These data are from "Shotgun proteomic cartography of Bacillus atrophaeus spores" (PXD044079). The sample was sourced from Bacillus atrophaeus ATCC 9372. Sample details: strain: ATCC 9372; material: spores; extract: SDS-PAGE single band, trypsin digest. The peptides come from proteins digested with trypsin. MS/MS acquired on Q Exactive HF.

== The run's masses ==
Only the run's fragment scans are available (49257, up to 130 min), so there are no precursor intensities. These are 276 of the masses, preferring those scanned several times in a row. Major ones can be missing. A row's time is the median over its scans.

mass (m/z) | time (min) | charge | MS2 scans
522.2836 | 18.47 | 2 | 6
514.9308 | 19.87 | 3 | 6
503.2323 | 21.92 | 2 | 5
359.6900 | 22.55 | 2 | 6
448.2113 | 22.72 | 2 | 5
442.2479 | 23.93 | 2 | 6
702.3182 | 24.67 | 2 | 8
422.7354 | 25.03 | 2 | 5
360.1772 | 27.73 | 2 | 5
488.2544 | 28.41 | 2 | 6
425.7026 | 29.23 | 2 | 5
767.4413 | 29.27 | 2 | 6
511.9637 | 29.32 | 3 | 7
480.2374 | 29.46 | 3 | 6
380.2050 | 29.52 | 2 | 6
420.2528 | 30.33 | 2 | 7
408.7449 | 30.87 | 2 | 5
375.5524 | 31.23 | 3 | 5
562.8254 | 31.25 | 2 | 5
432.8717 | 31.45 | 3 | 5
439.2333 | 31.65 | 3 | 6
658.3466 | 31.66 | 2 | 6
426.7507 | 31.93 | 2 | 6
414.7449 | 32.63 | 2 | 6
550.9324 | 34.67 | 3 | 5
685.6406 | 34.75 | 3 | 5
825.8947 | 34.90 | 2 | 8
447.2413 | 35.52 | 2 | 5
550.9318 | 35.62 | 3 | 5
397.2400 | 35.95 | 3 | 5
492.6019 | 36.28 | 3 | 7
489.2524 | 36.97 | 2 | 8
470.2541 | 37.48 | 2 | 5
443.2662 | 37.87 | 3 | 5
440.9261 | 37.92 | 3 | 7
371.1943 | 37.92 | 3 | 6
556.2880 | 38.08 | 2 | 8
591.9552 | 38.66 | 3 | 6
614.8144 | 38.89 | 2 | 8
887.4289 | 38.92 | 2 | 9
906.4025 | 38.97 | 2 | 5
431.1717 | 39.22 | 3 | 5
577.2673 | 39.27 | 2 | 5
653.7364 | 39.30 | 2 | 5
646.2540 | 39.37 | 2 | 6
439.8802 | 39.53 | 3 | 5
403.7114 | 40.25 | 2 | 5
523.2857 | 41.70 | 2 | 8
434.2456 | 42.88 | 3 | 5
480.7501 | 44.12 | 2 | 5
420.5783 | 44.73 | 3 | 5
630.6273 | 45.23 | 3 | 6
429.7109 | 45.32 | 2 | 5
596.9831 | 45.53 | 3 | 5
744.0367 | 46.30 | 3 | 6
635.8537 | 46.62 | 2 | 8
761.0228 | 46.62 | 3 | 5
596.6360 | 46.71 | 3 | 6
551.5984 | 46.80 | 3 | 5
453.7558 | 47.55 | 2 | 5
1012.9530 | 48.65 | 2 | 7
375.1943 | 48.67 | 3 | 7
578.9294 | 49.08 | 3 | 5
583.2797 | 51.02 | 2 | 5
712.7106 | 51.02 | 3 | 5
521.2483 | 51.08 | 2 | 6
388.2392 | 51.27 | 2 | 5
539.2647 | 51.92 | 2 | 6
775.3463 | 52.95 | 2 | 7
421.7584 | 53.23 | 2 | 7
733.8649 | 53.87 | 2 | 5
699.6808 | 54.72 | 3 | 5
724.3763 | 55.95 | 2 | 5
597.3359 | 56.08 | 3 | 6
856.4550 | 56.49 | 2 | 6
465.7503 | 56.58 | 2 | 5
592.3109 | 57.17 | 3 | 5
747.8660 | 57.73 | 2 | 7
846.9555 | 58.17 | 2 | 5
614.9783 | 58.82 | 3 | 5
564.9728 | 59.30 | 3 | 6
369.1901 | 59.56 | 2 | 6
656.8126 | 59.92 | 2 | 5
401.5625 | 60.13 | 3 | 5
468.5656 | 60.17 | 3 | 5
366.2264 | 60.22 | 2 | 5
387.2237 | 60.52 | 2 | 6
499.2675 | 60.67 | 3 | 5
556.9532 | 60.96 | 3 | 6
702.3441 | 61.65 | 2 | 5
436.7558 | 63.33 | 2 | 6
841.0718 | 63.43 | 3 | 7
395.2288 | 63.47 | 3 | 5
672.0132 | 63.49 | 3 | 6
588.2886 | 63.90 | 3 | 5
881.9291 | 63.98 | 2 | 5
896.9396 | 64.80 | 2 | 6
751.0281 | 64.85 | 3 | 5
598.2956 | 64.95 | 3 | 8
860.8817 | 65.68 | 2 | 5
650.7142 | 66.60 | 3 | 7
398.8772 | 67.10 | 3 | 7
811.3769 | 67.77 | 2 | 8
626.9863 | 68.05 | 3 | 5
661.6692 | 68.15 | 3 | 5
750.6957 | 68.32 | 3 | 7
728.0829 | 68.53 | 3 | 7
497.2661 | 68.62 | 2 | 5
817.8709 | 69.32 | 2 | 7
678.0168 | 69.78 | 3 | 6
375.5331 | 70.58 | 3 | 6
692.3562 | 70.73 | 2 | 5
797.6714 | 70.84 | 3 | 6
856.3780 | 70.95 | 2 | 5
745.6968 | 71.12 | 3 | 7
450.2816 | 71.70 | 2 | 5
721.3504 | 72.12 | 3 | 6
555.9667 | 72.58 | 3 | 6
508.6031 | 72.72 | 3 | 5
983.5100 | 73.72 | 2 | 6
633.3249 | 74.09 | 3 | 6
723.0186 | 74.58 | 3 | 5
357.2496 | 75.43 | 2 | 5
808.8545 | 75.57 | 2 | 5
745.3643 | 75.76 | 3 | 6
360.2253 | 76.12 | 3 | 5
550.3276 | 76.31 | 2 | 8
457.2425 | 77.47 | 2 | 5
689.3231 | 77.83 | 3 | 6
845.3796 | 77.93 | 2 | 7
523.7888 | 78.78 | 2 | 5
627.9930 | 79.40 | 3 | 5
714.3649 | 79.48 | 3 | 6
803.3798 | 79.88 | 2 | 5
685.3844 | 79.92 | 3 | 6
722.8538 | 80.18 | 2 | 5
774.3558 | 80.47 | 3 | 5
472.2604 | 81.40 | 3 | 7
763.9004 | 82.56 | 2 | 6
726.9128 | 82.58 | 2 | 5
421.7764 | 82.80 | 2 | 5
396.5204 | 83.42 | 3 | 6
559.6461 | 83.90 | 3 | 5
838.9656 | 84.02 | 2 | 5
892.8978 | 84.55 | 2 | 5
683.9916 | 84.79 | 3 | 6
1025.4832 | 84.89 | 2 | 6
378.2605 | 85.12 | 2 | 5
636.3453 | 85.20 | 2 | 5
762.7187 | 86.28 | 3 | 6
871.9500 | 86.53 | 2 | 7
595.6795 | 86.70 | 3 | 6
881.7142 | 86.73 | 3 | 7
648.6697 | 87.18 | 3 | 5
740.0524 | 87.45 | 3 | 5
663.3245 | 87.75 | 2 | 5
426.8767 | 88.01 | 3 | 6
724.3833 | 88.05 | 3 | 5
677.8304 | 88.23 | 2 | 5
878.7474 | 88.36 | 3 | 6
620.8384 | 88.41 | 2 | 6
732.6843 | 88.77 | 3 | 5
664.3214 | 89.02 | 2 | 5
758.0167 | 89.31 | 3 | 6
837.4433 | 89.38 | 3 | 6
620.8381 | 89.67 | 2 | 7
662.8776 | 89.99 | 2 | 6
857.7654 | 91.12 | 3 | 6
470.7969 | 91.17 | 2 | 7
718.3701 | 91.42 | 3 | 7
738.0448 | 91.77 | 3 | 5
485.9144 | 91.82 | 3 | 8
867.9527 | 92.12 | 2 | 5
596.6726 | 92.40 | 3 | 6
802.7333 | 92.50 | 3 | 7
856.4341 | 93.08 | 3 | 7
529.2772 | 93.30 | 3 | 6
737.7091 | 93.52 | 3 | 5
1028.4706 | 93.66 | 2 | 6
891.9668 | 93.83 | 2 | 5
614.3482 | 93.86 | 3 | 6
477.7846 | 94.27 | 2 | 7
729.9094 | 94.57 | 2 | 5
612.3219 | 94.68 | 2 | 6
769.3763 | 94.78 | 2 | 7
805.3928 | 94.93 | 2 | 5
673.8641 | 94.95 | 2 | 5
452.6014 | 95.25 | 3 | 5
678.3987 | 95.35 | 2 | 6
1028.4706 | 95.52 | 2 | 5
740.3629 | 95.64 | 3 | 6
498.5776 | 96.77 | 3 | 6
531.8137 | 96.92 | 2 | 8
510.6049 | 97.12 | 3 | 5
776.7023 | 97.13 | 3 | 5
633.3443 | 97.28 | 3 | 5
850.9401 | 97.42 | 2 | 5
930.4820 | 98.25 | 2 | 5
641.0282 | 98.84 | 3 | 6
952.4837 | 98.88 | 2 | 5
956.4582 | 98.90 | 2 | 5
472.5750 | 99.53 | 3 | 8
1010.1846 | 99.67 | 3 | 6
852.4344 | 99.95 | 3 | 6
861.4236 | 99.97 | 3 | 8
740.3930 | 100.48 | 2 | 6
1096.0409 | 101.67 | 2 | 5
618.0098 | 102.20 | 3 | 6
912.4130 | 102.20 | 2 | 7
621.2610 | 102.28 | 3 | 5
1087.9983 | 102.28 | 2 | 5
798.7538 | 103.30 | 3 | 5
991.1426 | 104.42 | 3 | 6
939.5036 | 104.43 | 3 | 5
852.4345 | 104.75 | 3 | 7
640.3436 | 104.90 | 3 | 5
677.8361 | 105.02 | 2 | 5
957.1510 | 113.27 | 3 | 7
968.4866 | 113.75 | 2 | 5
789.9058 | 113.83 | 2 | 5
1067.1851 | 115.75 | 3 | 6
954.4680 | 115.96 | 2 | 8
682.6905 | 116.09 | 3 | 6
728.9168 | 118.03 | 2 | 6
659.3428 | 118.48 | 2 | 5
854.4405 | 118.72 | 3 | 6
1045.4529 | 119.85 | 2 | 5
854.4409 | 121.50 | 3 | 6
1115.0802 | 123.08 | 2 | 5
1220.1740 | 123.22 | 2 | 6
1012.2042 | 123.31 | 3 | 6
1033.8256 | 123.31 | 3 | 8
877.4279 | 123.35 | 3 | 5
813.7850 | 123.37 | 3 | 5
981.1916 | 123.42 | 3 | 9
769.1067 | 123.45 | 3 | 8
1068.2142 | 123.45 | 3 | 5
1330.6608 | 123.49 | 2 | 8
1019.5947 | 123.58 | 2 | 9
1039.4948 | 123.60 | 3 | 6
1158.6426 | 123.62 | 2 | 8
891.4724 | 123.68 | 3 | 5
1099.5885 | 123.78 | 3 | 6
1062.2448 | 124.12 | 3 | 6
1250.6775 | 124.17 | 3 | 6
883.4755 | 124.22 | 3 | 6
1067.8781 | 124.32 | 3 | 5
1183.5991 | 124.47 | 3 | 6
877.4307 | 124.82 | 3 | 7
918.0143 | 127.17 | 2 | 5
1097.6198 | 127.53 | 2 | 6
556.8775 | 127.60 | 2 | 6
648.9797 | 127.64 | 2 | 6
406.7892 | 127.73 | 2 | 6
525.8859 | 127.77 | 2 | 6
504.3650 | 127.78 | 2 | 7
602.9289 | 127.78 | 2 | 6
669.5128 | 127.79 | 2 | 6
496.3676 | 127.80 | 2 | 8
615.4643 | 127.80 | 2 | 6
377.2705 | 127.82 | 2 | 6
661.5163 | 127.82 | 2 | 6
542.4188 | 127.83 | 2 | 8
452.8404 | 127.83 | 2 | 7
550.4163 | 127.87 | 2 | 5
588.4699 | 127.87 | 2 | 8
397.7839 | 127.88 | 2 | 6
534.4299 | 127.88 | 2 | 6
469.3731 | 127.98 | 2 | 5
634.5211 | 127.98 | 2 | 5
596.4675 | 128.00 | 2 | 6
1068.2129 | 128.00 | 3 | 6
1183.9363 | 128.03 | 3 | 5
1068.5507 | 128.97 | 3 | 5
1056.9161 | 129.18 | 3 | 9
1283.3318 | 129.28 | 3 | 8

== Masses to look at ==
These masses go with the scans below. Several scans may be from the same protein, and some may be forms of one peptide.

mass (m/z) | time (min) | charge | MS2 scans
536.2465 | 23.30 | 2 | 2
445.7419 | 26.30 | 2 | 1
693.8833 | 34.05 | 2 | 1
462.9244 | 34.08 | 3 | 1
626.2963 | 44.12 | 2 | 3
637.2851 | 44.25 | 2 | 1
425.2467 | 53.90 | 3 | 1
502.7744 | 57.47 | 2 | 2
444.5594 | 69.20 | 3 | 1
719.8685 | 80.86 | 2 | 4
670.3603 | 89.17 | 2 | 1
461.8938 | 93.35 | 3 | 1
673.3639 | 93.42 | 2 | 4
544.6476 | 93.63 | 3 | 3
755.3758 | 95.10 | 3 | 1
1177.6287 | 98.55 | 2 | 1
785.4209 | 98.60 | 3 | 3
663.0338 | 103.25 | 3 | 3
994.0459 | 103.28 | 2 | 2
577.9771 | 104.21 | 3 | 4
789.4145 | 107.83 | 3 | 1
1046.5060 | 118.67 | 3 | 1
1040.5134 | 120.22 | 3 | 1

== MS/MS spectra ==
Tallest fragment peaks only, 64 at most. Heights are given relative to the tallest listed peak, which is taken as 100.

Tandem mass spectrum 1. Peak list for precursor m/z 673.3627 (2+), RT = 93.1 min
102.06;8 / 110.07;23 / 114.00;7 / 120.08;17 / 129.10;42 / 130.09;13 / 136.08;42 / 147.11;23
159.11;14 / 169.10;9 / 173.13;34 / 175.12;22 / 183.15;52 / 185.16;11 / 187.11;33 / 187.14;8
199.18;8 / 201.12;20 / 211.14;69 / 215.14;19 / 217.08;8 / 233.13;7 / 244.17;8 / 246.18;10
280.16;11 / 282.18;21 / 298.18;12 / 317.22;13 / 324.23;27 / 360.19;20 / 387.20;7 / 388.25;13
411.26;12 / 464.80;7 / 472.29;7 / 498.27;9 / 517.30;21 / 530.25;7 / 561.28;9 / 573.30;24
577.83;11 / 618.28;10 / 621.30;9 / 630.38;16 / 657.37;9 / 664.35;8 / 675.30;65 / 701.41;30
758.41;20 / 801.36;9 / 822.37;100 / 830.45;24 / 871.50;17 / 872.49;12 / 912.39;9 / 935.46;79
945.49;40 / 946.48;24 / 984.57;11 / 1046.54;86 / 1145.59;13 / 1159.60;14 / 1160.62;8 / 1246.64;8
Assigned peaks:
147.11 → y(1)
246.18 → y(2)
317.22 → y(3)
388.25 → y(4)
517.30 → y(5)
630.38 → y(6)
701.41 → y(7)
830.45 → y(8)
945.49 → y(9)
1046.54 → y(10)
1159.60 → y(11)
1246.64 → y(12)
187.11 → b(2)
129.10 → y(1)-H2O
130.09 → y(1)-NH3
169.10 → b(2)-H2O
282.18 → b(3)-H2O
159.11 → a(2)
664.35 → parent-H2O++
102.06 → immonium E
Best hit: VSITDEAIEAAVK
P(correct): 0.99
Apparently also in the isolation window: LVM[+15.9949]LLTNAPSIR/2 at m/z 672.39, with y(1) 175.12, b(3) 360.19, y(4) 472.29, y(7) 758.41, y(8) 871.50, b(8) 872.49

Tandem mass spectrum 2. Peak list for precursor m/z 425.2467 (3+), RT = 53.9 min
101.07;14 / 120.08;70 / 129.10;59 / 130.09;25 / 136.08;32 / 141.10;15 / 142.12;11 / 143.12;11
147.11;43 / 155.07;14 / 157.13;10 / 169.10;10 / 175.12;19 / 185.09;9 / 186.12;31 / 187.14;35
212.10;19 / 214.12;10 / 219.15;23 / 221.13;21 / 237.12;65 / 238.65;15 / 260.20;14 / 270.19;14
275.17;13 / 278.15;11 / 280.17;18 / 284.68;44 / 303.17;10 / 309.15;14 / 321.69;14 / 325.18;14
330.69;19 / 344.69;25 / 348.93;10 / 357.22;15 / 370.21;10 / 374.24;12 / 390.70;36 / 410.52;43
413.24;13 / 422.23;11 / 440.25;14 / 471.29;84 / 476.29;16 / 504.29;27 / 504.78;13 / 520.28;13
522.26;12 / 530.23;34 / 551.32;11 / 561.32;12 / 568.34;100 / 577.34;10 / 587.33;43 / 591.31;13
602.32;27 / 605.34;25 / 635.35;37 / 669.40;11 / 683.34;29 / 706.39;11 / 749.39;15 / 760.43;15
Assigned peaks:
147.11 → y(1)
260.20 → y(2)
374.24 → y(3)
471.29 → y(4)
568.34 → y(5)
284.68 → y(5)++
669.40 → y(6)
270.19 → b(2)
504.29 → b(4)
605.34 → b(5)
303.17 → b(5)++
706.39 → b(6)
129.10 → y(1)-H2O
130.09 → y(1)-NH3
357.22 → y(3)-NH3
551.32 → y(5)-NH3
587.33 → b(5)-H2O
344.69 → b(6)-H2O++
577.34 → a(5)
309.15 → internal PPN
325.18 → internal PNL
120.08 → immonium F
Best hit: LRSFTTPPNLK
P(correct): 0.99

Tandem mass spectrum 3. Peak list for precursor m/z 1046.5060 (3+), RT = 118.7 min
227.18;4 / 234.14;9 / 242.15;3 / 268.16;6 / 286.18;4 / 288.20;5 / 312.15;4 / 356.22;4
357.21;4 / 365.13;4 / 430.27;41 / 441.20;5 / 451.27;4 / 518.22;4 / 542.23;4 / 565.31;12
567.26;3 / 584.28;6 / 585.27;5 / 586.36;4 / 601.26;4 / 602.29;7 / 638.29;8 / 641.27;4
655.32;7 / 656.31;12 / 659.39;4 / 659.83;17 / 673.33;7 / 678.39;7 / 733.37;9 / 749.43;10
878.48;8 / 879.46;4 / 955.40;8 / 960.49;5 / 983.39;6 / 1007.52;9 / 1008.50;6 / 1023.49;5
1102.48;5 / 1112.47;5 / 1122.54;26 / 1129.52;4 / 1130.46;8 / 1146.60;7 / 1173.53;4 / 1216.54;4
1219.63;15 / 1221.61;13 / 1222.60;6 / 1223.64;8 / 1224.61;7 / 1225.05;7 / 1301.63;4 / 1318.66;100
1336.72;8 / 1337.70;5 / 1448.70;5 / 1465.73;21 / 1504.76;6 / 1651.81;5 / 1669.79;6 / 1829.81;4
Assigned peaks:
234.14 → y(2)
430.27 → y(4)
586.36 → y(6)
960.49 → y(18)++
1129.52 → b(10)
1216.54 → b(11)
1225.05 → b(22)++
1112.47 → b(10)-NH3
Best hit: EKQGQENSEVSVEDIAM[+15.9949]VVSSWTGVPVSK as its M+2 isotope
P(correct): 0.55
Alternatives: EKQGQEN[+0.9840]SEVSVEDIAM[+15.9949]VVSSWTGVPVSK as its M+1 isotope [0.10]
Either deamidation, or the instrument picked a heavier isotope.

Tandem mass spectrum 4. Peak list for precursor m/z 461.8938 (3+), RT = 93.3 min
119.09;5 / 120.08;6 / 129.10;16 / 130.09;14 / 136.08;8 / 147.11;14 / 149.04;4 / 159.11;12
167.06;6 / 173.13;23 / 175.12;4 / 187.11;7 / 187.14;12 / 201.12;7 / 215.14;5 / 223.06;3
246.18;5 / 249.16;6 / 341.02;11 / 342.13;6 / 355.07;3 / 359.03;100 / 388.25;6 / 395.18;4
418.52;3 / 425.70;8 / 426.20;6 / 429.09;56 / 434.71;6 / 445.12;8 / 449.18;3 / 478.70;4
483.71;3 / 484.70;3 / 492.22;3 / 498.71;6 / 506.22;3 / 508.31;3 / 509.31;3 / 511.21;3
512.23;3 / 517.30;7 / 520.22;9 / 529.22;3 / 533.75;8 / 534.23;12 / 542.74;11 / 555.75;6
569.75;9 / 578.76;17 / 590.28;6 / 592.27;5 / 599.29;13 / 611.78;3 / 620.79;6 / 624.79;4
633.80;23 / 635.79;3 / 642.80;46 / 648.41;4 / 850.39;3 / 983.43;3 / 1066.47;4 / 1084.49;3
Against scan 1, this peptide measures about 37.95 Da heavier. Shared peaks include that scan's b(2), y(1), y(2), y(4) and y(5). Shifted by that mass: that scan's y(9) to 983.43, y(10) to 1084.49.
Assigned peaks:
147.11 → y(1)
246.18 → y(2)
159.11 → y(3)++
388.25 → y(4)
517.30 → y(5)
434.71 → y(8)++
983.43 → y(9)
492.22 → y(9)++
1084.49 → y(10)
542.74 → y(10)++
599.29 → y(11)++
642.80 → y(12)++
187.11 → b(2)
129.10 → y(1)-H2O
130.09 → y(1)-NH3
425.70 → y(8)-H2O++
426.20 → y(8)-NH3++
483.71 → y(9)-NH3++
1066.47 → y(10)-H2O
533.75 → y(10)-H2O++
534.23 → y(10)-NH3++
590.28 → y(11)-H2O++
633.80 → y(12)-H2O++
Best hit: VSITDEAIEAAVK and a calcium ion in place of two protons (+37.947 Da), position not fixed by the fragments
P(correct): 0.90

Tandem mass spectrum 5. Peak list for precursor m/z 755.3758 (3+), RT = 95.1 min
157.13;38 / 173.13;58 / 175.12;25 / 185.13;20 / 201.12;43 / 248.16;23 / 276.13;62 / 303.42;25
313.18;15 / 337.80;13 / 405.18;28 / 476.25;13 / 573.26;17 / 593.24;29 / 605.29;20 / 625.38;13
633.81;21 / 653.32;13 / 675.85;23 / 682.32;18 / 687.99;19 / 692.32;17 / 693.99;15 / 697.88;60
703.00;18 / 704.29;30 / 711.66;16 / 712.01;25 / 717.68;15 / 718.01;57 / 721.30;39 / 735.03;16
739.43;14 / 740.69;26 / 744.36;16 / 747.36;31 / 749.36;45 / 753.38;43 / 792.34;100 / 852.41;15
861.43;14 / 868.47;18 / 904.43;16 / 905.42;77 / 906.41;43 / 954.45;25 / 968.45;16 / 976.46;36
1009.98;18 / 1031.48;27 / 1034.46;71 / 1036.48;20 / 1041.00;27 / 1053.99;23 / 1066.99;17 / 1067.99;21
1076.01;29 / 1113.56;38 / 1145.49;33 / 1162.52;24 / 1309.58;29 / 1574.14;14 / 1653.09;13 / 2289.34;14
Assigned peaks:
175.12 → y(1)
625.38 → y(5)
739.43 → y(6)
906.41 → y(7)
753.38 → y(12)++
861.43 → y(14)++
976.46 → y(16)++
693.99 → y(17)+++
1076.01 → y(18)++
717.68 → y(18)+++
185.13 → b(2)
313.18 → b(3)
852.41 → y(14)-H2O++
1031.48 → y(17)-H2O++
1066.99 → y(18)-H2O++
1036.48 → b(18)-H2O++
157.13 → a(2)
749.36 → parent-H2O+++
Best hit: IAQTETDKLLNMENLLHSR with a potassium ion in place of a proton (+37.956 Da) (unlocalised)
P(correct): 0.90

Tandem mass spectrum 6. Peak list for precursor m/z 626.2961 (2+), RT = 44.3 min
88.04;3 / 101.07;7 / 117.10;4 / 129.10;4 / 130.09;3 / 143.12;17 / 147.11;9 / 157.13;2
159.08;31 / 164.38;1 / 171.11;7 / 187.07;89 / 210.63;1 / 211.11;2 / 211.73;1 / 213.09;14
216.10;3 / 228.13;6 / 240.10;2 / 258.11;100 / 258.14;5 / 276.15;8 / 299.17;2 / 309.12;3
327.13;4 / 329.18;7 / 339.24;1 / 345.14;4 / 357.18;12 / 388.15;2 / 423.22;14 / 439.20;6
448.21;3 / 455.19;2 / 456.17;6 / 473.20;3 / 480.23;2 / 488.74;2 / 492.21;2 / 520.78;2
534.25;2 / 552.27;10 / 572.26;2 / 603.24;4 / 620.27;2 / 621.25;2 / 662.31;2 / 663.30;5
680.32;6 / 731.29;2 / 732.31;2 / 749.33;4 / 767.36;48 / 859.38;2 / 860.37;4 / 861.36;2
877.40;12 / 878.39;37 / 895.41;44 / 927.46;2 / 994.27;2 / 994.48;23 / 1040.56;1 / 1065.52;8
Assigned peaks:
147.11 → y(1)
276.15 → y(2)
423.22 → y(3)
552.27 → y(4)
680.32 → y(5)
767.36 → y(6)
895.41 → y(7)
448.21 → y(7)++
994.48 → y(8)
1065.52 → y(9)
187.07 → b(2)
258.11 → b(3)
357.18 → b(4)
572.26 → b(6)
129.10 → y(1)-H2O
130.09 → y(1)-NH3
258.14 → y(2)-H2O
534.25 → y(4)-H2O
662.31 → y(5)-H2O
663.30 → y(5)-NH3
877.40 → y(7)-H2O
878.39 → y(7)-NH3
439.20 → y(7)-H2O++
488.74 → y(8)-H2O++
240.10 → b(3)-H2O
88.04 → a(1)
159.08 → a(2)
329.18 → a(4)
143.12 → internal AV-CO
171.11 → internal AV
216.10 → internal QS
228.13 → internal VQ
299.17 → internal AVQ
327.13 → internal SQE-H2O
345.14 → internal SQE
473.20 → internal QSQE
492.21 → internal SQEF
101.07 → immonium Q
Best hit: DAAVQSQEFEK
P(correct): 0.99

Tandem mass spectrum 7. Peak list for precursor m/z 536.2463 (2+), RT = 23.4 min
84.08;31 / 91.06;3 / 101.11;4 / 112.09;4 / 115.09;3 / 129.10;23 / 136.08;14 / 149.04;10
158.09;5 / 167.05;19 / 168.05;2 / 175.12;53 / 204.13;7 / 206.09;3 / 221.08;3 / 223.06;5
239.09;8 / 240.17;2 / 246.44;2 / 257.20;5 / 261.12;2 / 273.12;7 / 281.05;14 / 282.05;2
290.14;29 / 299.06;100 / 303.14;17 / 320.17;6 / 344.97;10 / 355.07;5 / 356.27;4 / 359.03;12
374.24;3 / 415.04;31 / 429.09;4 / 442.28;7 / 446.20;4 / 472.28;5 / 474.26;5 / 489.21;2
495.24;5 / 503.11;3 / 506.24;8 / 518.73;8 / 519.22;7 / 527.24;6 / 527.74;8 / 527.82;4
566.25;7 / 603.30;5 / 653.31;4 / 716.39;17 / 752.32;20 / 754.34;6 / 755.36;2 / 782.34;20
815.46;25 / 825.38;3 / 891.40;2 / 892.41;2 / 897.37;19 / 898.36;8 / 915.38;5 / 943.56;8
Assigned peaks:
175.12 → y(1)
290.14 → y(2)
566.25 → y(4)
752.32 → y(6)
320.17 → b(2)
506.24 → b(4)
653.31 → b(5)
782.34 → b(6)
897.37 → b(7)
158.09 → y(1)-NH3
273.12 → y(2)-NH3
891.40 → y(7)-NH3
446.20 → y(7)-NH3++
303.14 → b(2)-NH3
489.21 → b(4)-NH3
527.24 → parent-H2O++
527.74 → parent-NH3++
112.09 → immonium R-NH3
136.08 → immonium Y
Best hit: YRGEFEDR
P(correct): 0.99
Apparently also in the isolation window: KKVLEAIDR/2 at m/z 536.33, with b(2) 257.20, b(3) 356.27, y(4) 474.26, y(5) 603.30, y(6) 716.39, y(7) 815.46

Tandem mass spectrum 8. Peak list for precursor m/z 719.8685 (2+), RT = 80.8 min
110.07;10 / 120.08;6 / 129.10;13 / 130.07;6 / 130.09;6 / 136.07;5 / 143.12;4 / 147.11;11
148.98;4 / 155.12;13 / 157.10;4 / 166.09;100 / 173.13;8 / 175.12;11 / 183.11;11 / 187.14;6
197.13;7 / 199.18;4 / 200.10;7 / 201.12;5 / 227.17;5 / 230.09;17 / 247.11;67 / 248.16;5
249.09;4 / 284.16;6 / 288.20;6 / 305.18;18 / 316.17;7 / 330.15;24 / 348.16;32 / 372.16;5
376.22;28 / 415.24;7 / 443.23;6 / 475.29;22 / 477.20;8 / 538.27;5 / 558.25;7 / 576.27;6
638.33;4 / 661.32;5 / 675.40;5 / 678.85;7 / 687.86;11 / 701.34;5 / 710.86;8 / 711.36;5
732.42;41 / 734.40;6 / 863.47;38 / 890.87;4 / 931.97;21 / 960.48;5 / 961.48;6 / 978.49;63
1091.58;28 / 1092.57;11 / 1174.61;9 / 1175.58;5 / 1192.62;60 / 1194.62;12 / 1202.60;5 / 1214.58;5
Assigned peaks:
147.11 → y(1)
248.16 → y(2)
305.18 → y(3)
376.22 → y(4)
475.29 → y(5)
675.40 → y(7)
732.42 → y(8)
863.47 → y(9)
978.49 → y(10)
1091.58 → y(11)
1192.62 → y(12)
247.11 → b(2)
348.16 → b(3)
576.27 → b(5)
129.10 → y(1)-H2O
130.09 → y(1)-NH3
960.48 → y(10)-H2O
1174.61 → y(12)-H2O
661.32 → y(13)-H2O++
183.11 → b(2)-CH4SO
284.16 → b(3)-CH4SO
330.15 → b(3)-H2O
443.23 → b(4)-H2O
558.25 → b(5)-H2O
687.86 → parent-CH4SO++
710.86 → parent-H2O++
711.36 → parent-NH3++
173.13 → internal TV-CO
201.12 → internal TV
249.09 → internal M[+15.9949]T
477.20 → internal M[+15.9949]TLD
961.48 → y(10)-H2O 13C
Best hit: VM[+15.9949]TLDMGTVVAGTK
P(correct): 0.99

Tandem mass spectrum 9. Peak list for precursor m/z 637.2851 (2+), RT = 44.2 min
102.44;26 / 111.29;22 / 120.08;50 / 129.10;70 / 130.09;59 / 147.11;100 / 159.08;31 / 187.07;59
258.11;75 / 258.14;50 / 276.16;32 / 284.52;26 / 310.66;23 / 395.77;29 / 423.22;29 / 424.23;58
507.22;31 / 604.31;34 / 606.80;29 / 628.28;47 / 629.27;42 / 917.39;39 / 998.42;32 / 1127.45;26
Compared with scan 6, the neutral mass is about 21.98 Da heavier. Shared peaks include scan 6's b(2), b(3), y(1), y(2) and y(3). Moved by the same mass: that scan's y(7) to 917.39.
Assigned peaks:
147.11 → y(1)
276.16 → y(2)
423.22 → y(3)
917.39 → y(7)
187.07 → b(2)
258.11 → b(3)
998.42 → b(9)
1127.45 → b(10)
129.10 → y(1)-H2O
130.09 → y(1)-NH3
258.14 → y(2)-H2O
159.08 → a(2)
628.28 → parent-H2O++
120.08 → immonium F
Best hit: DAAVQSQEFEK, carrying a sodium ion in place of a proton (+21.982 Da) at an undetermined site
P(correct): 0.90

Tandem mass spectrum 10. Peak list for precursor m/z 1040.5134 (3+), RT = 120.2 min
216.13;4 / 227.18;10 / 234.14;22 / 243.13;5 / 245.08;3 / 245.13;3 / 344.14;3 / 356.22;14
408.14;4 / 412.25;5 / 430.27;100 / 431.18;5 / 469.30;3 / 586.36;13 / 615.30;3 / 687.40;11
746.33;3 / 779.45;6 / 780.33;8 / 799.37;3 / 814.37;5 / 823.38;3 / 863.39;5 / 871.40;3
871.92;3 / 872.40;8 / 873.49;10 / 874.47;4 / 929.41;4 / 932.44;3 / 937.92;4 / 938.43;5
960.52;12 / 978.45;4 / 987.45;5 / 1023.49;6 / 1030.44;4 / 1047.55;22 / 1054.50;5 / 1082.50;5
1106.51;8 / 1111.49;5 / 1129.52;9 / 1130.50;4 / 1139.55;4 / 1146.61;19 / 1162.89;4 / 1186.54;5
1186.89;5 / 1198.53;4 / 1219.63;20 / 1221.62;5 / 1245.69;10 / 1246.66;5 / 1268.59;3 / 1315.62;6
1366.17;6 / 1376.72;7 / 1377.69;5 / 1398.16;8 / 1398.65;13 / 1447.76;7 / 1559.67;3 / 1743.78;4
Assigned peaks:
234.14 → y(2)
430.27 → y(4)
586.36 → y(6)
687.40 → y(7)
873.49 → y(8)
960.52 → y(9)
1047.55 → y(10)
1146.61 → y(11)
1245.69 → y(12)
1376.72 → y(13)
1447.76 → y(14)
814.37 → b(7)
1030.44 → b(9)
1129.52 → b(10)
1315.62 → b(12)
1559.67 → b(14)
780.33 → b(14)++
1743.78 → b(16)
872.40 → b(16)++
937.92 → b(17)++
987.45 → b(18)++
216.13 → y(2)-H2O
412.25 → y(4)-H2O
1111.49 → b(10)-H2O
1198.53 → b(11)-H2O
863.39 → b(16)-H2O++
929.41 → b(17)-NH3++
978.45 → b(18)-H2O++
245.08 → internal ED
344.14 → internal VED
431.18 → internal SVED
Best hit: EKQGQENSEVSVEDIAMVVSSWTGVPVSK
P(correct): 0.99

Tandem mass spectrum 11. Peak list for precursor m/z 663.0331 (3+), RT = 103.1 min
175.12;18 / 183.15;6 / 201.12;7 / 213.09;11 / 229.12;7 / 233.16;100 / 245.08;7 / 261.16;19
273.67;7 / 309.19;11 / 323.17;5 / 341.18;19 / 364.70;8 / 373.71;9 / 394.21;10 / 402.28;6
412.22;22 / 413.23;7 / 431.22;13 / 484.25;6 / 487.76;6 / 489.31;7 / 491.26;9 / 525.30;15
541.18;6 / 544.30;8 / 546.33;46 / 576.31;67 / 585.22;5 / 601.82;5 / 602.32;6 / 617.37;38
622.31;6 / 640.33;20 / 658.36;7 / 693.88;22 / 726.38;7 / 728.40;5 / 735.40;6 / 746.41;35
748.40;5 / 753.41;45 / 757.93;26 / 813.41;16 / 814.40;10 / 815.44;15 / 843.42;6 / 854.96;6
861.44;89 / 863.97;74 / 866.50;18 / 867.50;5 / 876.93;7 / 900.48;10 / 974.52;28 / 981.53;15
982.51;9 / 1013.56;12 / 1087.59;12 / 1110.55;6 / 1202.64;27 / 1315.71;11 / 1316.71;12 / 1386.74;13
Assigned peaks:
175.12 → y(1)
402.28 → y(3)
489.31 → y(4)
546.33 → y(5)
273.67 → y(5)++
617.37 → y(6)
309.19 → y(6)++
746.41 → y(7)
373.71 → y(7)++
861.44 → y(8)
431.22 → y(8)++
974.52 → y(9)
487.76 → y(9)++
1087.59 → y(10)
544.30 → y(10)++
1202.64 → y(11)
601.82 → y(11)++
1315.71 → y(12)
658.36 → y(12)++
1386.74 → y(13)
693.88 → y(13)++
757.93 → y(14)++
815.44 → y(15)++
863.97 → y(16)++
576.31 → y(16)+++
261.16 → b(2)
900.48 → b(8)
1013.56 → b(9)
728.40 → y(7)-H2O
364.70 → y(7)-H2O++
854.96 → y(16)-H2O++
233.16 → a(2)
201.12 → internal ID-CO
213.09 → internal PD
229.12 → internal ID
245.08 → internal DE
341.18 → internal PDK
412.22 → internal PDKA
525.30 → internal PDKAI
640.33 → internal PDKAID
602.32 → y(11)++ 13C
1316.71 → y(12) 13C
Best hit: FLPDKAIDLIDEAGSKVR
P(correct): 0.99

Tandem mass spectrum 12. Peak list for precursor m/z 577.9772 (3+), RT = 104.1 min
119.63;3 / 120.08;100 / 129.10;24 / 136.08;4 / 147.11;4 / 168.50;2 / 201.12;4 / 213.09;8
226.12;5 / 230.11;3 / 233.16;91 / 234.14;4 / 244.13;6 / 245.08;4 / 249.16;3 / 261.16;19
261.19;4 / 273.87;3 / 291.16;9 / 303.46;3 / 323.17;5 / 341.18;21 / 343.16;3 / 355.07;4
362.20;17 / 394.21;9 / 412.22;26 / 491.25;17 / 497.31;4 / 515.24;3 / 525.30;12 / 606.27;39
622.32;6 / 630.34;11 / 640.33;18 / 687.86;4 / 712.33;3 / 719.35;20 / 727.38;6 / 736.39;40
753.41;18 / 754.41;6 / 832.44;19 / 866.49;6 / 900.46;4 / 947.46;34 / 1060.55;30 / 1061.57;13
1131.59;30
Compared with scan 11, this peptide measures about 255.17 Da lighter. Shared peaks include that scan's b(2). Shifted by that mass: that scan's y(3) to 147.11 (y(1) here), y(4) to 234.14 (y(2) here), y(5) to 291.16 (y(3) here), y(6) to 362.20 (y(4) here), y(7) to 491.25 (y(5) here).
Assigned peaks:
147.11 → y(1)
234.14 → y(2)
291.16 → y(3)
362.20 → y(4)
491.25 → y(5)
606.27 → y(6)
719.35 → y(7)
832.44 → y(8)
947.46 → y(9)
1060.55 → y(10)
1131.59 → y(11)
630.34 → y(12)++
687.86 → y(13)++
736.39 → y(14)++
261.16 → b(2)
129.10 → y(1)-H2O
727.38 → y(14)-H2O++
233.16 → a(2)
213.09 → internal PD
244.13 → internal DK
245.08 → internal DE
341.18 → internal PDK
412.22 → internal PDKA
525.30 → internal PDKAI
640.33 → internal PDKAID
120.08 → immonium F
Best hit: FLPDKAIDLIDEAGSK
P(correct): 0.99

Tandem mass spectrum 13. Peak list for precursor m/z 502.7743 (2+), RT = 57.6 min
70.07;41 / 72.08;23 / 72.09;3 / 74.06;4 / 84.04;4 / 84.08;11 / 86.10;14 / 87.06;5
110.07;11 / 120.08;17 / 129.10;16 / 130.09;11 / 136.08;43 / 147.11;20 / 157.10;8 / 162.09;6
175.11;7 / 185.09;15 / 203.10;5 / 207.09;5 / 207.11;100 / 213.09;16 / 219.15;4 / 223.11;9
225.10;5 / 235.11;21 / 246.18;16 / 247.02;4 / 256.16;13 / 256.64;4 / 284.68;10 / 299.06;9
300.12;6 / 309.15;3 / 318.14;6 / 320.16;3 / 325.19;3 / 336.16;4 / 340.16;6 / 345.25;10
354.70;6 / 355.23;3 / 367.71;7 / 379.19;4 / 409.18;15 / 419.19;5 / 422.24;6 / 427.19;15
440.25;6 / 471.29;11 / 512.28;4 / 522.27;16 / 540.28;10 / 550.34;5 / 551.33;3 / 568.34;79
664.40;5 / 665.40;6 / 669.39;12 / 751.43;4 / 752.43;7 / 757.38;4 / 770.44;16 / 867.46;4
Relative to scan 2, this peptide measures about 269.18 Da lighter. The peaks in common include that scan's y(1), y(4), y(5), y(5)++ and y(6). Shifted by that mass: that scan's b(4) to 235.11 (b(2) here), b(5) to 336.16 (b(3) here).
Assigned peaks:
147.11 → y(1)
471.29 → y(4)
568.34 → y(5)
284.68 → y(5)++
669.39 → y(6)
770.44 → y(7)
235.11 → b(2)
336.16 → b(3)
129.10 → y(1)-H2O
130.09 → y(1)-NH3
752.43 → y(7)-H2O
318.14 → b(3)-H2O
419.19 → b(4)-H2O
207.11 → a(2)
309.15 → internal PPN
325.19 → internal PNL
422.24 → internal PPNL
70.07 → immonium P
74.06 → immonium T
84.08 → immonium K-NH3
86.10 → immonium L/I
87.06 → immonium N
120.08 → immonium F
Best hit: SFTTPPNLK
P(correct): 0.99
Apparently also in the isolation window: TTHSIPDSYGVVVK/3 at m/z 501.60, with b(2) 203.10, y(2) 246.18, b(3) 340.16, y(3) 345.25, b(4) 427.19, b(5) 540.28, y(6) 664.40, y(7) 751.43

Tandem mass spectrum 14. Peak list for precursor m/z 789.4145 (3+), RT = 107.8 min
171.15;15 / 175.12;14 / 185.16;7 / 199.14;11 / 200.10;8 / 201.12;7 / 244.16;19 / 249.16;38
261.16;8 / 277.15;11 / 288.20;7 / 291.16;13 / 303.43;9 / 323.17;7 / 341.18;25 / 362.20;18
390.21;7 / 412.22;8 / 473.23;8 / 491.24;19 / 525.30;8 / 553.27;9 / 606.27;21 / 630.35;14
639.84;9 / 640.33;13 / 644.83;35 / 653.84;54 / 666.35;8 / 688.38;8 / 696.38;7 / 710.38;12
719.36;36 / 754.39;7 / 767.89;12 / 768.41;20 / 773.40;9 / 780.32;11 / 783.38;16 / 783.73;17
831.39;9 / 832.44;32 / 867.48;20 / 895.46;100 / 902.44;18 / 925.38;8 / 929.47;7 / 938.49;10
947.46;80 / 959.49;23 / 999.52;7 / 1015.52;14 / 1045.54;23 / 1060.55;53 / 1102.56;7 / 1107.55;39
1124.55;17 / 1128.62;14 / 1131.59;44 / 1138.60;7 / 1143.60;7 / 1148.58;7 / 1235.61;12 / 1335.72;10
Compared with scan 12, this peptide measures about 634.31 Da heavier. Shared peaks include that scan's y(5), y(6), y(7), y(8), y(9), y(10), y(11) and y(12)++. Moved by the same mass: that scan's b(2) to 895.46 (b(7) here).
Assigned peaks:
291.16 → y(3)
362.20 → y(4)
491.24 → y(5)
606.27 → y(6)
719.36 → y(7)
832.44 → y(8)
947.46 → y(9)
1060.55 → y(10)
1131.59 → y(11)
630.35 → y(12)++
1045.54 → y(19)++
277.15 → b(2)
895.46 → b(7)
1107.55 → b(9)
653.84 → b(11)++
710.38 → b(12)++
767.89 → b(13)++
938.49 → b(16)++
473.23 → y(5)-H2O
644.83 → b(11)-H2O++
249.16 → a(2)
783.73 → parent-NH3+++
201.12 → internal IS
261.16 → internal FL
341.18 → internal PDK
525.30 → internal PDKAI
640.33 → internal PDKAID
Best hit: YISDRFLPDKAIDLIDEAGSK
P(correct): 0.99

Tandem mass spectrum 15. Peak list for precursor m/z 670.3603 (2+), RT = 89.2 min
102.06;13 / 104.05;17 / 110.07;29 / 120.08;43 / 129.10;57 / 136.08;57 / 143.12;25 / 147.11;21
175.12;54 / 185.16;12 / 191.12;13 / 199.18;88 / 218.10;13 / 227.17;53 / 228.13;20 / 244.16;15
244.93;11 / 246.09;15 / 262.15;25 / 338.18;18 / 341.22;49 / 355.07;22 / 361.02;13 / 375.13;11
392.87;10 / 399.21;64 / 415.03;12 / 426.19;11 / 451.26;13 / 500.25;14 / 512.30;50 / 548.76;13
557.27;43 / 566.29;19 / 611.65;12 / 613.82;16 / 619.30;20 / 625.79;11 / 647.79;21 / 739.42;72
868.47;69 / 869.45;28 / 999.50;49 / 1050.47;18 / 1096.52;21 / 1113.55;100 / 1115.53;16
Relative to scan 5, this peptide measures about 924.40 Da lighter. The peaks in common include scan 5's y(1) and y(6). Moved by the same mass, divided by the ion's charge: scan 5's y(18)++ to 613.82 (y(10)++ here).
Assigned peaks:
175.12 → y(1)
262.15 → y(2)
399.21 → y(3)
512.30 → y(4)
739.42 → y(6)
868.47 → y(7)
999.50 → y(8)
500.25 → y(8)++
1113.55 → y(9)
557.27 → y(9)++
613.82 → y(10)++
227.17 → b(2)
341.22 → b(3)
1096.52 → y(9)-NH3
548.76 → y(9)-NH3++
199.18 → a(2)
218.10 → internal NM-CO
228.13 → internal LN
246.09 → internal NM
338.18 → internal LHS
375.13 → internal NME
102.06 → immonium E
104.05 → immonium M
110.07 → immonium H
Best hit: LLNMENLLHSR
P(correct): 0.99

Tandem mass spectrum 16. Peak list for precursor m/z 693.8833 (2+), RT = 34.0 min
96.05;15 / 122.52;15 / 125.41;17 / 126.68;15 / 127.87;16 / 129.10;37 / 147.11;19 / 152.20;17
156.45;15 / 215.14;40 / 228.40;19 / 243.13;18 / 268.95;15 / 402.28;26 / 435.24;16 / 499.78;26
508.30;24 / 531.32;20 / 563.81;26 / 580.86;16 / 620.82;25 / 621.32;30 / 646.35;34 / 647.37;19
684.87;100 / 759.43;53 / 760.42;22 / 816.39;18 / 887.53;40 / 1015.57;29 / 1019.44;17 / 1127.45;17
Assigned peaks:
147.11 → y(1)
402.28 → y(3)
531.32 → y(4)
646.35 → y(5)
759.43 → y(6)
887.53 → y(7)
1015.57 → y(8)
508.30 → y(8)++
243.13 → b(2)
620.82 → b(10)++
129.10 → y(1)-H2O
499.78 → y(8)-NH3++
563.81 → y(9)-H2O++
215.14 → a(2)
684.87 → parent-H2O++
621.32 → b(10)++ 13C
Best hit: ELEQKLDEVRK
P(correct): 0.99

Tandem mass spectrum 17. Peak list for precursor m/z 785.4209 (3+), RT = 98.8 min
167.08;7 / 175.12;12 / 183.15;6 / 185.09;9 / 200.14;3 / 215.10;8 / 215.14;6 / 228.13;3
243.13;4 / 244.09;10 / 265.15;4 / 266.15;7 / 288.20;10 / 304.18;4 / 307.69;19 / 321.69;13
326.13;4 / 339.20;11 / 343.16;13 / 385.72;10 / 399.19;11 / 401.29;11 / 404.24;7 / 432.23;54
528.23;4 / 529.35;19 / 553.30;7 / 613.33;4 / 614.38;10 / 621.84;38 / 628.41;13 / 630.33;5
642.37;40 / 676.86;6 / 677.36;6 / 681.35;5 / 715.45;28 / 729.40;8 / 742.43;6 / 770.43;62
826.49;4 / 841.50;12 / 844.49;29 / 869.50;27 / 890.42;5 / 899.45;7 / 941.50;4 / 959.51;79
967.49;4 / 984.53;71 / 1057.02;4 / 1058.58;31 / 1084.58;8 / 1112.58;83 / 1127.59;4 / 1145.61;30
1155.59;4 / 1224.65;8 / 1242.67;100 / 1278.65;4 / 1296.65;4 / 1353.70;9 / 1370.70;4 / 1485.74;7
Assigned peaks:
175.12 → y(1)
288.20 → y(2)
401.29 → y(3)
529.35 → y(4)
628.41 → y(5)
715.45 → y(6)
844.49 → y(7)
959.51 → y(8)
1058.58 → y(9)
1145.61 → y(10)
1242.67 → y(11)
621.84 → y(11)++
1485.74 → y(13)
304.18 → b(2)
432.23 → b(3)
265.15 → b(4)++
642.37 → b(5)
321.69 → b(5)++
770.43 → b(6)
385.72 → b(6)++
869.50 → b(7)
984.53 → b(8)
1112.58 → b(9)
941.50 → y(8)-H2O
1224.65 → y(11)-H2O
613.33 → y(11)-NH3++
1353.70 → y(12)-NH3
676.86 → y(12)-H2O++
967.49 → b(8)-NH3
1278.65 → b(11)-H2O
404.24 → a(3)
614.38 → a(5)
742.43 → a(6)
841.50 → a(7)
167.08 → internal PS-H2O
185.09 → internal PS
200.14 → internal QV-CO
215.10 → internal VD
228.13 → internal QV
244.09 → internal DQ
339.20 → internal QPI
343.16 → internal QVD
399.19 → internal PSVD
528.23 → internal PSVDE
553.30 → internal PIQVD
681.35 → internal PIQVDQ
677.36 → y(12)-H2O++ 13C
Best hit: RFQPIQVDQPSVDESVQILR
P(correct): 0.99

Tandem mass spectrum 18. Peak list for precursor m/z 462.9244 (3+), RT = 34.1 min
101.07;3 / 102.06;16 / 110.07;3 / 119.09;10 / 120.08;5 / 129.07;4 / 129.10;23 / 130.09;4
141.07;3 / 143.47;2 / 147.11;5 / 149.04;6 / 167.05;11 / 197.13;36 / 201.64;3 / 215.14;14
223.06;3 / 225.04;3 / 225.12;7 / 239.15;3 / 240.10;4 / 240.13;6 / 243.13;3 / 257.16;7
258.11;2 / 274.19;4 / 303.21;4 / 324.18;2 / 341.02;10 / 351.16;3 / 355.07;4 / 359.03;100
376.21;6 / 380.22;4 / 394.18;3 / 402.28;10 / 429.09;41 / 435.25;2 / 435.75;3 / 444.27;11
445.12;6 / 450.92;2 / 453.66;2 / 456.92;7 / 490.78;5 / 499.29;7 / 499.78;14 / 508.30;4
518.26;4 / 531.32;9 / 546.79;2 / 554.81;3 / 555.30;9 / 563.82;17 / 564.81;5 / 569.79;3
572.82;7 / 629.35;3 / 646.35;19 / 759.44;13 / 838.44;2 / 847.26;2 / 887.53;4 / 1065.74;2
Same neutral mass as scan 16, in a different charge state and at about the same time. Recurring here: that scan's b(2), y(1), y(3), y(4), y(5), y(6), y(7) and y(8)++.
Assigned peaks:
147.11 → y(1)
303.21 → y(2)
402.28 → y(3)
201.64 → y(3)++
531.32 → y(4)
646.35 → y(5)
759.44 → y(6)
380.22 → y(6)++
887.53 → y(7)
444.27 → y(7)++
508.30 → y(8)++
572.82 → y(9)++
629.35 → y(10)++
243.13 → b(2)
129.10 → y(1)-H2O
130.09 → y(1)-NH3
257.16 → y(4)-H2O++
435.75 → y(7)-NH3++
499.29 → y(8)-H2O++
499.78 → y(8)-NH3++
563.82 → y(9)-H2O++
225.12 → b(2)-H2O
102.06 → a(1)
215.14 → a(2)
456.92 → parent-H2O+++
101.07 → immonium Q
Best hit: ELEQKLDEVRK
P(correct): 0.99

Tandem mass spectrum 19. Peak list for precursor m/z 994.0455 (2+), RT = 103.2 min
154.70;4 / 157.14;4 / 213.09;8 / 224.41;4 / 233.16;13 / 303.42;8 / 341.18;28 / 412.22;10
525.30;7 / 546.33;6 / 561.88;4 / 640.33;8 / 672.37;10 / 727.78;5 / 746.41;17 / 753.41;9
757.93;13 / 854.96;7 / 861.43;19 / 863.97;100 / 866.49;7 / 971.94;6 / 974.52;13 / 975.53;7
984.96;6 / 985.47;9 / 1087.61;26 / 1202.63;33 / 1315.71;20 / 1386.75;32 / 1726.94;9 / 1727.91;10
The same neutral mass as scan 11, in a different charge state and at about the same time. The peaks in common include scan 11's y(8), y(9), y(10), y(11), y(12), y(13), y(14)++ and y(16)++.
Assigned peaks:
546.33 → y(5)
746.41 → y(7)
861.43 → y(8)
974.52 → y(9)
1087.61 → y(10)
1202.63 → y(11)
1315.71 → y(12)
1386.75 → y(13)
757.93 → y(14)++
1726.94 → y(16)
863.97 → y(16)++
672.37 → b(6)
854.96 → y(16)-H2O++
233.16 → a(2)
213.09 → internal PD
341.18 → internal PDK
412.22 → internal PDKA
525.30 → internal PDKAI
640.33 → internal PDKAID
Best hit: FLPDKAIDLIDEAGSKVR
P(correct): 0.99

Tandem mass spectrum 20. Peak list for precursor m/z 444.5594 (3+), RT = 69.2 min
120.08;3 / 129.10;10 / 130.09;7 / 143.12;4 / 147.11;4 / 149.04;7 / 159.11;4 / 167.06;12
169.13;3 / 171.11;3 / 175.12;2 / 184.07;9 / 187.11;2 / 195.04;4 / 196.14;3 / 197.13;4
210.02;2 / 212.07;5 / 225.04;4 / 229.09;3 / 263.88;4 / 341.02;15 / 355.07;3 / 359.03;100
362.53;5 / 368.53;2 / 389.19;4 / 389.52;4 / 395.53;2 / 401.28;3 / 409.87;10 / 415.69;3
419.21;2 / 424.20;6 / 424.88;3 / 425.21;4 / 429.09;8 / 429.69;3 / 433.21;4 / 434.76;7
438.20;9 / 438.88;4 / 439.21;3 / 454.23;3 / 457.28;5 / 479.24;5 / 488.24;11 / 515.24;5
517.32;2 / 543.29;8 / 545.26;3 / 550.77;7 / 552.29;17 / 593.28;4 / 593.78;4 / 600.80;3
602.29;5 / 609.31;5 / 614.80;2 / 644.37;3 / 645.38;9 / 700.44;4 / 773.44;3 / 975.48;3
Assigned peaks:
147.11 → y(1)
457.28 → y(5)
454.23 → y(9)++
552.29 → y(11)++
368.53 → y(11)+++
609.31 → y(12)++
229.09 → b(2)
425.21 → b(4)
129.10 → y(1)-H2O
130.09 → y(1)-NH3
187.11 → y(2)-NH3
543.29 → y(11)-H2O++
600.80 → y(12)-NH3++
212.07 → b(2)-NH3
438.88 → parent-NH3+++
Best hit: NNPVLIGEPGVGK with a calcium ion in place of two protons (+37.947 Da) (unlocalised)
P(correct): 0.40

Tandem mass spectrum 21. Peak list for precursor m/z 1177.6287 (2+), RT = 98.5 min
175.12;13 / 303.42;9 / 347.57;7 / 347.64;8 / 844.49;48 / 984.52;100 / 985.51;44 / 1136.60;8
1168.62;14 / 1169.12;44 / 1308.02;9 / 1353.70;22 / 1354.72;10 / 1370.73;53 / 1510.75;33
Same neutral mass as scan 17, in a different charge state and at about the same time. Recurring here: that scan's b(8), y(1) and y(7).
Assigned peaks:
175.12 → y(1)
844.49 → y(7)
1370.73 → y(12)
984.52 → b(8)
1510.75 → b(13)
1353.70 → y(12)-NH3
1168.62 → parent-H2O++
1169.12 → parent-NH3++
Best hit: RFQPIQVDQPSVDESVQILR
P(correct): 0.60

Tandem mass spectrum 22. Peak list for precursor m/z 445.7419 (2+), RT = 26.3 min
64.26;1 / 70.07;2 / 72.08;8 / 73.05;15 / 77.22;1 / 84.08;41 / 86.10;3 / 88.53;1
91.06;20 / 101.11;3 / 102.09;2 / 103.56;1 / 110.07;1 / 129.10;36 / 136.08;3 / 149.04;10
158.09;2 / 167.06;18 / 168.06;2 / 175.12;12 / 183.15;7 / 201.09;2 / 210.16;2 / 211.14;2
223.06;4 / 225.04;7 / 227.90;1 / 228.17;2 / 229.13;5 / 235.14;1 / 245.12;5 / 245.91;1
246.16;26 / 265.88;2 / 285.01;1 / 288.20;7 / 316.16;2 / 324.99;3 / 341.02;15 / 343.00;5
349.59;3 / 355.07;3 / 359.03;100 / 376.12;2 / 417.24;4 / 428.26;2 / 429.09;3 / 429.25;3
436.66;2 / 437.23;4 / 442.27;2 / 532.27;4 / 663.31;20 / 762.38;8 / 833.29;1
Assigned peaks:
175.12 → y(1)
288.20 → y(2)
417.24 → y(3)
532.27 → y(4)
663.31 → y(5)
762.38 → y(6)
228.17 → b(2)
158.09 → y(1)-NH3
210.16 → b(2)-H2O
211.14 → b(2)-NH3
101.11 → a(1)
437.23 → parent-NH3++
72.08 → immonium V
84.08 → immonium K-NH3
86.10 → immonium L/I
Best hit: KVMDEIR
P(correct): 0.99

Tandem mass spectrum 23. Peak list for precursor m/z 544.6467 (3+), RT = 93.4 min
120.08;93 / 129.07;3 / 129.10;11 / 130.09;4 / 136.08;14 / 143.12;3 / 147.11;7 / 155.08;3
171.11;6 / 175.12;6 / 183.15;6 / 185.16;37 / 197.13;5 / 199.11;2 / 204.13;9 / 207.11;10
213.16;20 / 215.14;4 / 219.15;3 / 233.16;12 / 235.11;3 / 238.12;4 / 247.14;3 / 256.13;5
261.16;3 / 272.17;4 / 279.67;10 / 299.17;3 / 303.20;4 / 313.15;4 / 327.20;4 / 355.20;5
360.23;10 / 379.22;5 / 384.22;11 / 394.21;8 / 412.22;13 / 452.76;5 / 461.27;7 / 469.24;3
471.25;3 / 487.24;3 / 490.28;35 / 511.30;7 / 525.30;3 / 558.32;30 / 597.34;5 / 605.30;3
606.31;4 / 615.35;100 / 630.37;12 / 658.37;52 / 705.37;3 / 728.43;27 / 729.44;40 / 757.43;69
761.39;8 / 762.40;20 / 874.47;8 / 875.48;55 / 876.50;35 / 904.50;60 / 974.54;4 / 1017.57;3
Assigned peaks:
147.11 → y(1)
204.13 → y(2)
303.20 → y(3)
360.23 → y(4)
461.27 → y(5)
558.32 → y(6)
279.67 → y(6)++
615.35 → y(7)
728.43 → y(8)
511.30 → b(5)
658.37 → b(6)
757.43 → b(7)
379.22 → b(7)++
904.50 → b(8)
452.76 → b(8)++
129.10 → y(1)-H2O
130.09 → y(1)-NH3
597.34 → y(7)-H2O
299.17 → y(7)-H2O++
175.12 → b(3)-H2O++
247.14 → b(5)-H2O++
630.37 → a(6)
729.44 → a(7)
143.12 → internal IG-CO
155.08 → internal GP
171.11 → internal IG
199.11 → internal PT
207.11 → internal SF-CO
233.16 → internal FL-CO
235.11 → internal SF
238.12 → internal GPT-H2O
256.13 → internal GPT
261.16 → internal FL
313.15 → internal GPTG
355.20 → internal PIGS
394.21 → internal FVF
412.22 → internal PTGVG
120.08 → immonium F
Best hit: RPIGSFVFLGPTGVGK
P(correct): 0.99

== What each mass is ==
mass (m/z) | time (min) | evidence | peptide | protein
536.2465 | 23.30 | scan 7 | YRGEFEDR | ClpC (A0ABN3ZFB9)
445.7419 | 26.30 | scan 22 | KVMDEIR | ClpC (A0ABN3ZFB9)
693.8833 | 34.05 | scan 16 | ELEQKLDEVRK | ClpC (A0ABN3ZFB9)
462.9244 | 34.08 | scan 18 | ELEQKLDEVRK | ClpC (A0ABN3ZFB9)
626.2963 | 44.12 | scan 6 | DAAVQSQEFEK | ClpC (A0ABN3ZFB9)
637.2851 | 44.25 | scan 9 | DAAVQSQEFEK with a sodium ion in place of a proton (+21.982 Da) (unlocalised) | ClpC (A0ABN3ZFB9)
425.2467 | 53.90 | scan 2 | LRSFTTPPNLK | ClpC (A0ABN3ZFB9)
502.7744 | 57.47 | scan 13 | SFTTPPNLK | ClpC (A0ABN3ZFB9)
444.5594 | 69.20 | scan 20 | NNPVLIGEPGVGK and a calcium ion in place of two protons (+37.947 Da), position not fixed by the fragments (only a guess) | ClpC (A0ABN3ZFB9), if the peptide is right
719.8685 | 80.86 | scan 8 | VM[+15.9949]TLDMGTVVAGTK | ClpC (A0ABN3ZFB9)
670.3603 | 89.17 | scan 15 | LLNMENLLHSR | ClpC (A0ABN3ZFB9)
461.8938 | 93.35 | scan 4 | VSITDEAIEAAVK with a calcium ion in place of two protons (+37.947 Da); the site is not settled | ClpC (A0ABN3ZFB9)
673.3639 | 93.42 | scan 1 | VSITDEAIEAAVK | ClpC (A0ABN3ZFB9)
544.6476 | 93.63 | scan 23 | RPIGSFVFLGPTGVGK | ClpC (A0ABN3ZFB9)
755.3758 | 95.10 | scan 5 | IAQTETDKLLNMENLLHSR with a potassium ion in place of a proton (+37.956 Da); the site is not settled | ClpC (A0ABN3ZFB9)
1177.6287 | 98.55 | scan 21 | RFQPIQVDQPSVDESVQILR (uncertain) | ClpC (A0ABN3ZFB9), if the peptide is right
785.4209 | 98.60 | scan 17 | RFQPIQVDQPSVDESVQILR | ClpC (A0ABN3ZFB9)
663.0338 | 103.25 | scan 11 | FLPDKAIDLIDEAGSKVR | ClpC (A0ABN3ZFB9)
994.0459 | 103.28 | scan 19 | FLPDKAIDLIDEAGSKVR | ClpC (A0ABN3ZFB9)
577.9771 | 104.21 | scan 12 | FLPDKAIDLIDEAGSK | ClpC (A0ABN3ZFB9)
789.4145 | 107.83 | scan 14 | YISDRFLPDKAIDLIDEAGSK | ClpC (A0ABN3ZFB9)
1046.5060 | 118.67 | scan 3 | EKQGQENSEVSVEDIAM[+15.9949]VVSSWTGVPVSK as its M+2 isotope (uncertain) | ClpC (A0ABN3ZFB9), if the peptide is right
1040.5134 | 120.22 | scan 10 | EKQGQENSEVSVEDIAMVVSSWTGVPVSK | ClpC (A0ABN3ZFB9)

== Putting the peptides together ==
- Scans 1, 2, 4, 5, 6, 7, 8, 9, 10, 11, 12, 13, 14, 15, 16, 17, 18, 19, 22 and 23: 16 peptides of ClpC (BATR1942_19040, A0ABN3ZFB9). These scans cover residues 239-260, 263-269, 333-352, 364-376, 381-425, 428-438, 462-509 and 536-551 of its 812 residues. Scans 3, 20 and 21 may belong here too.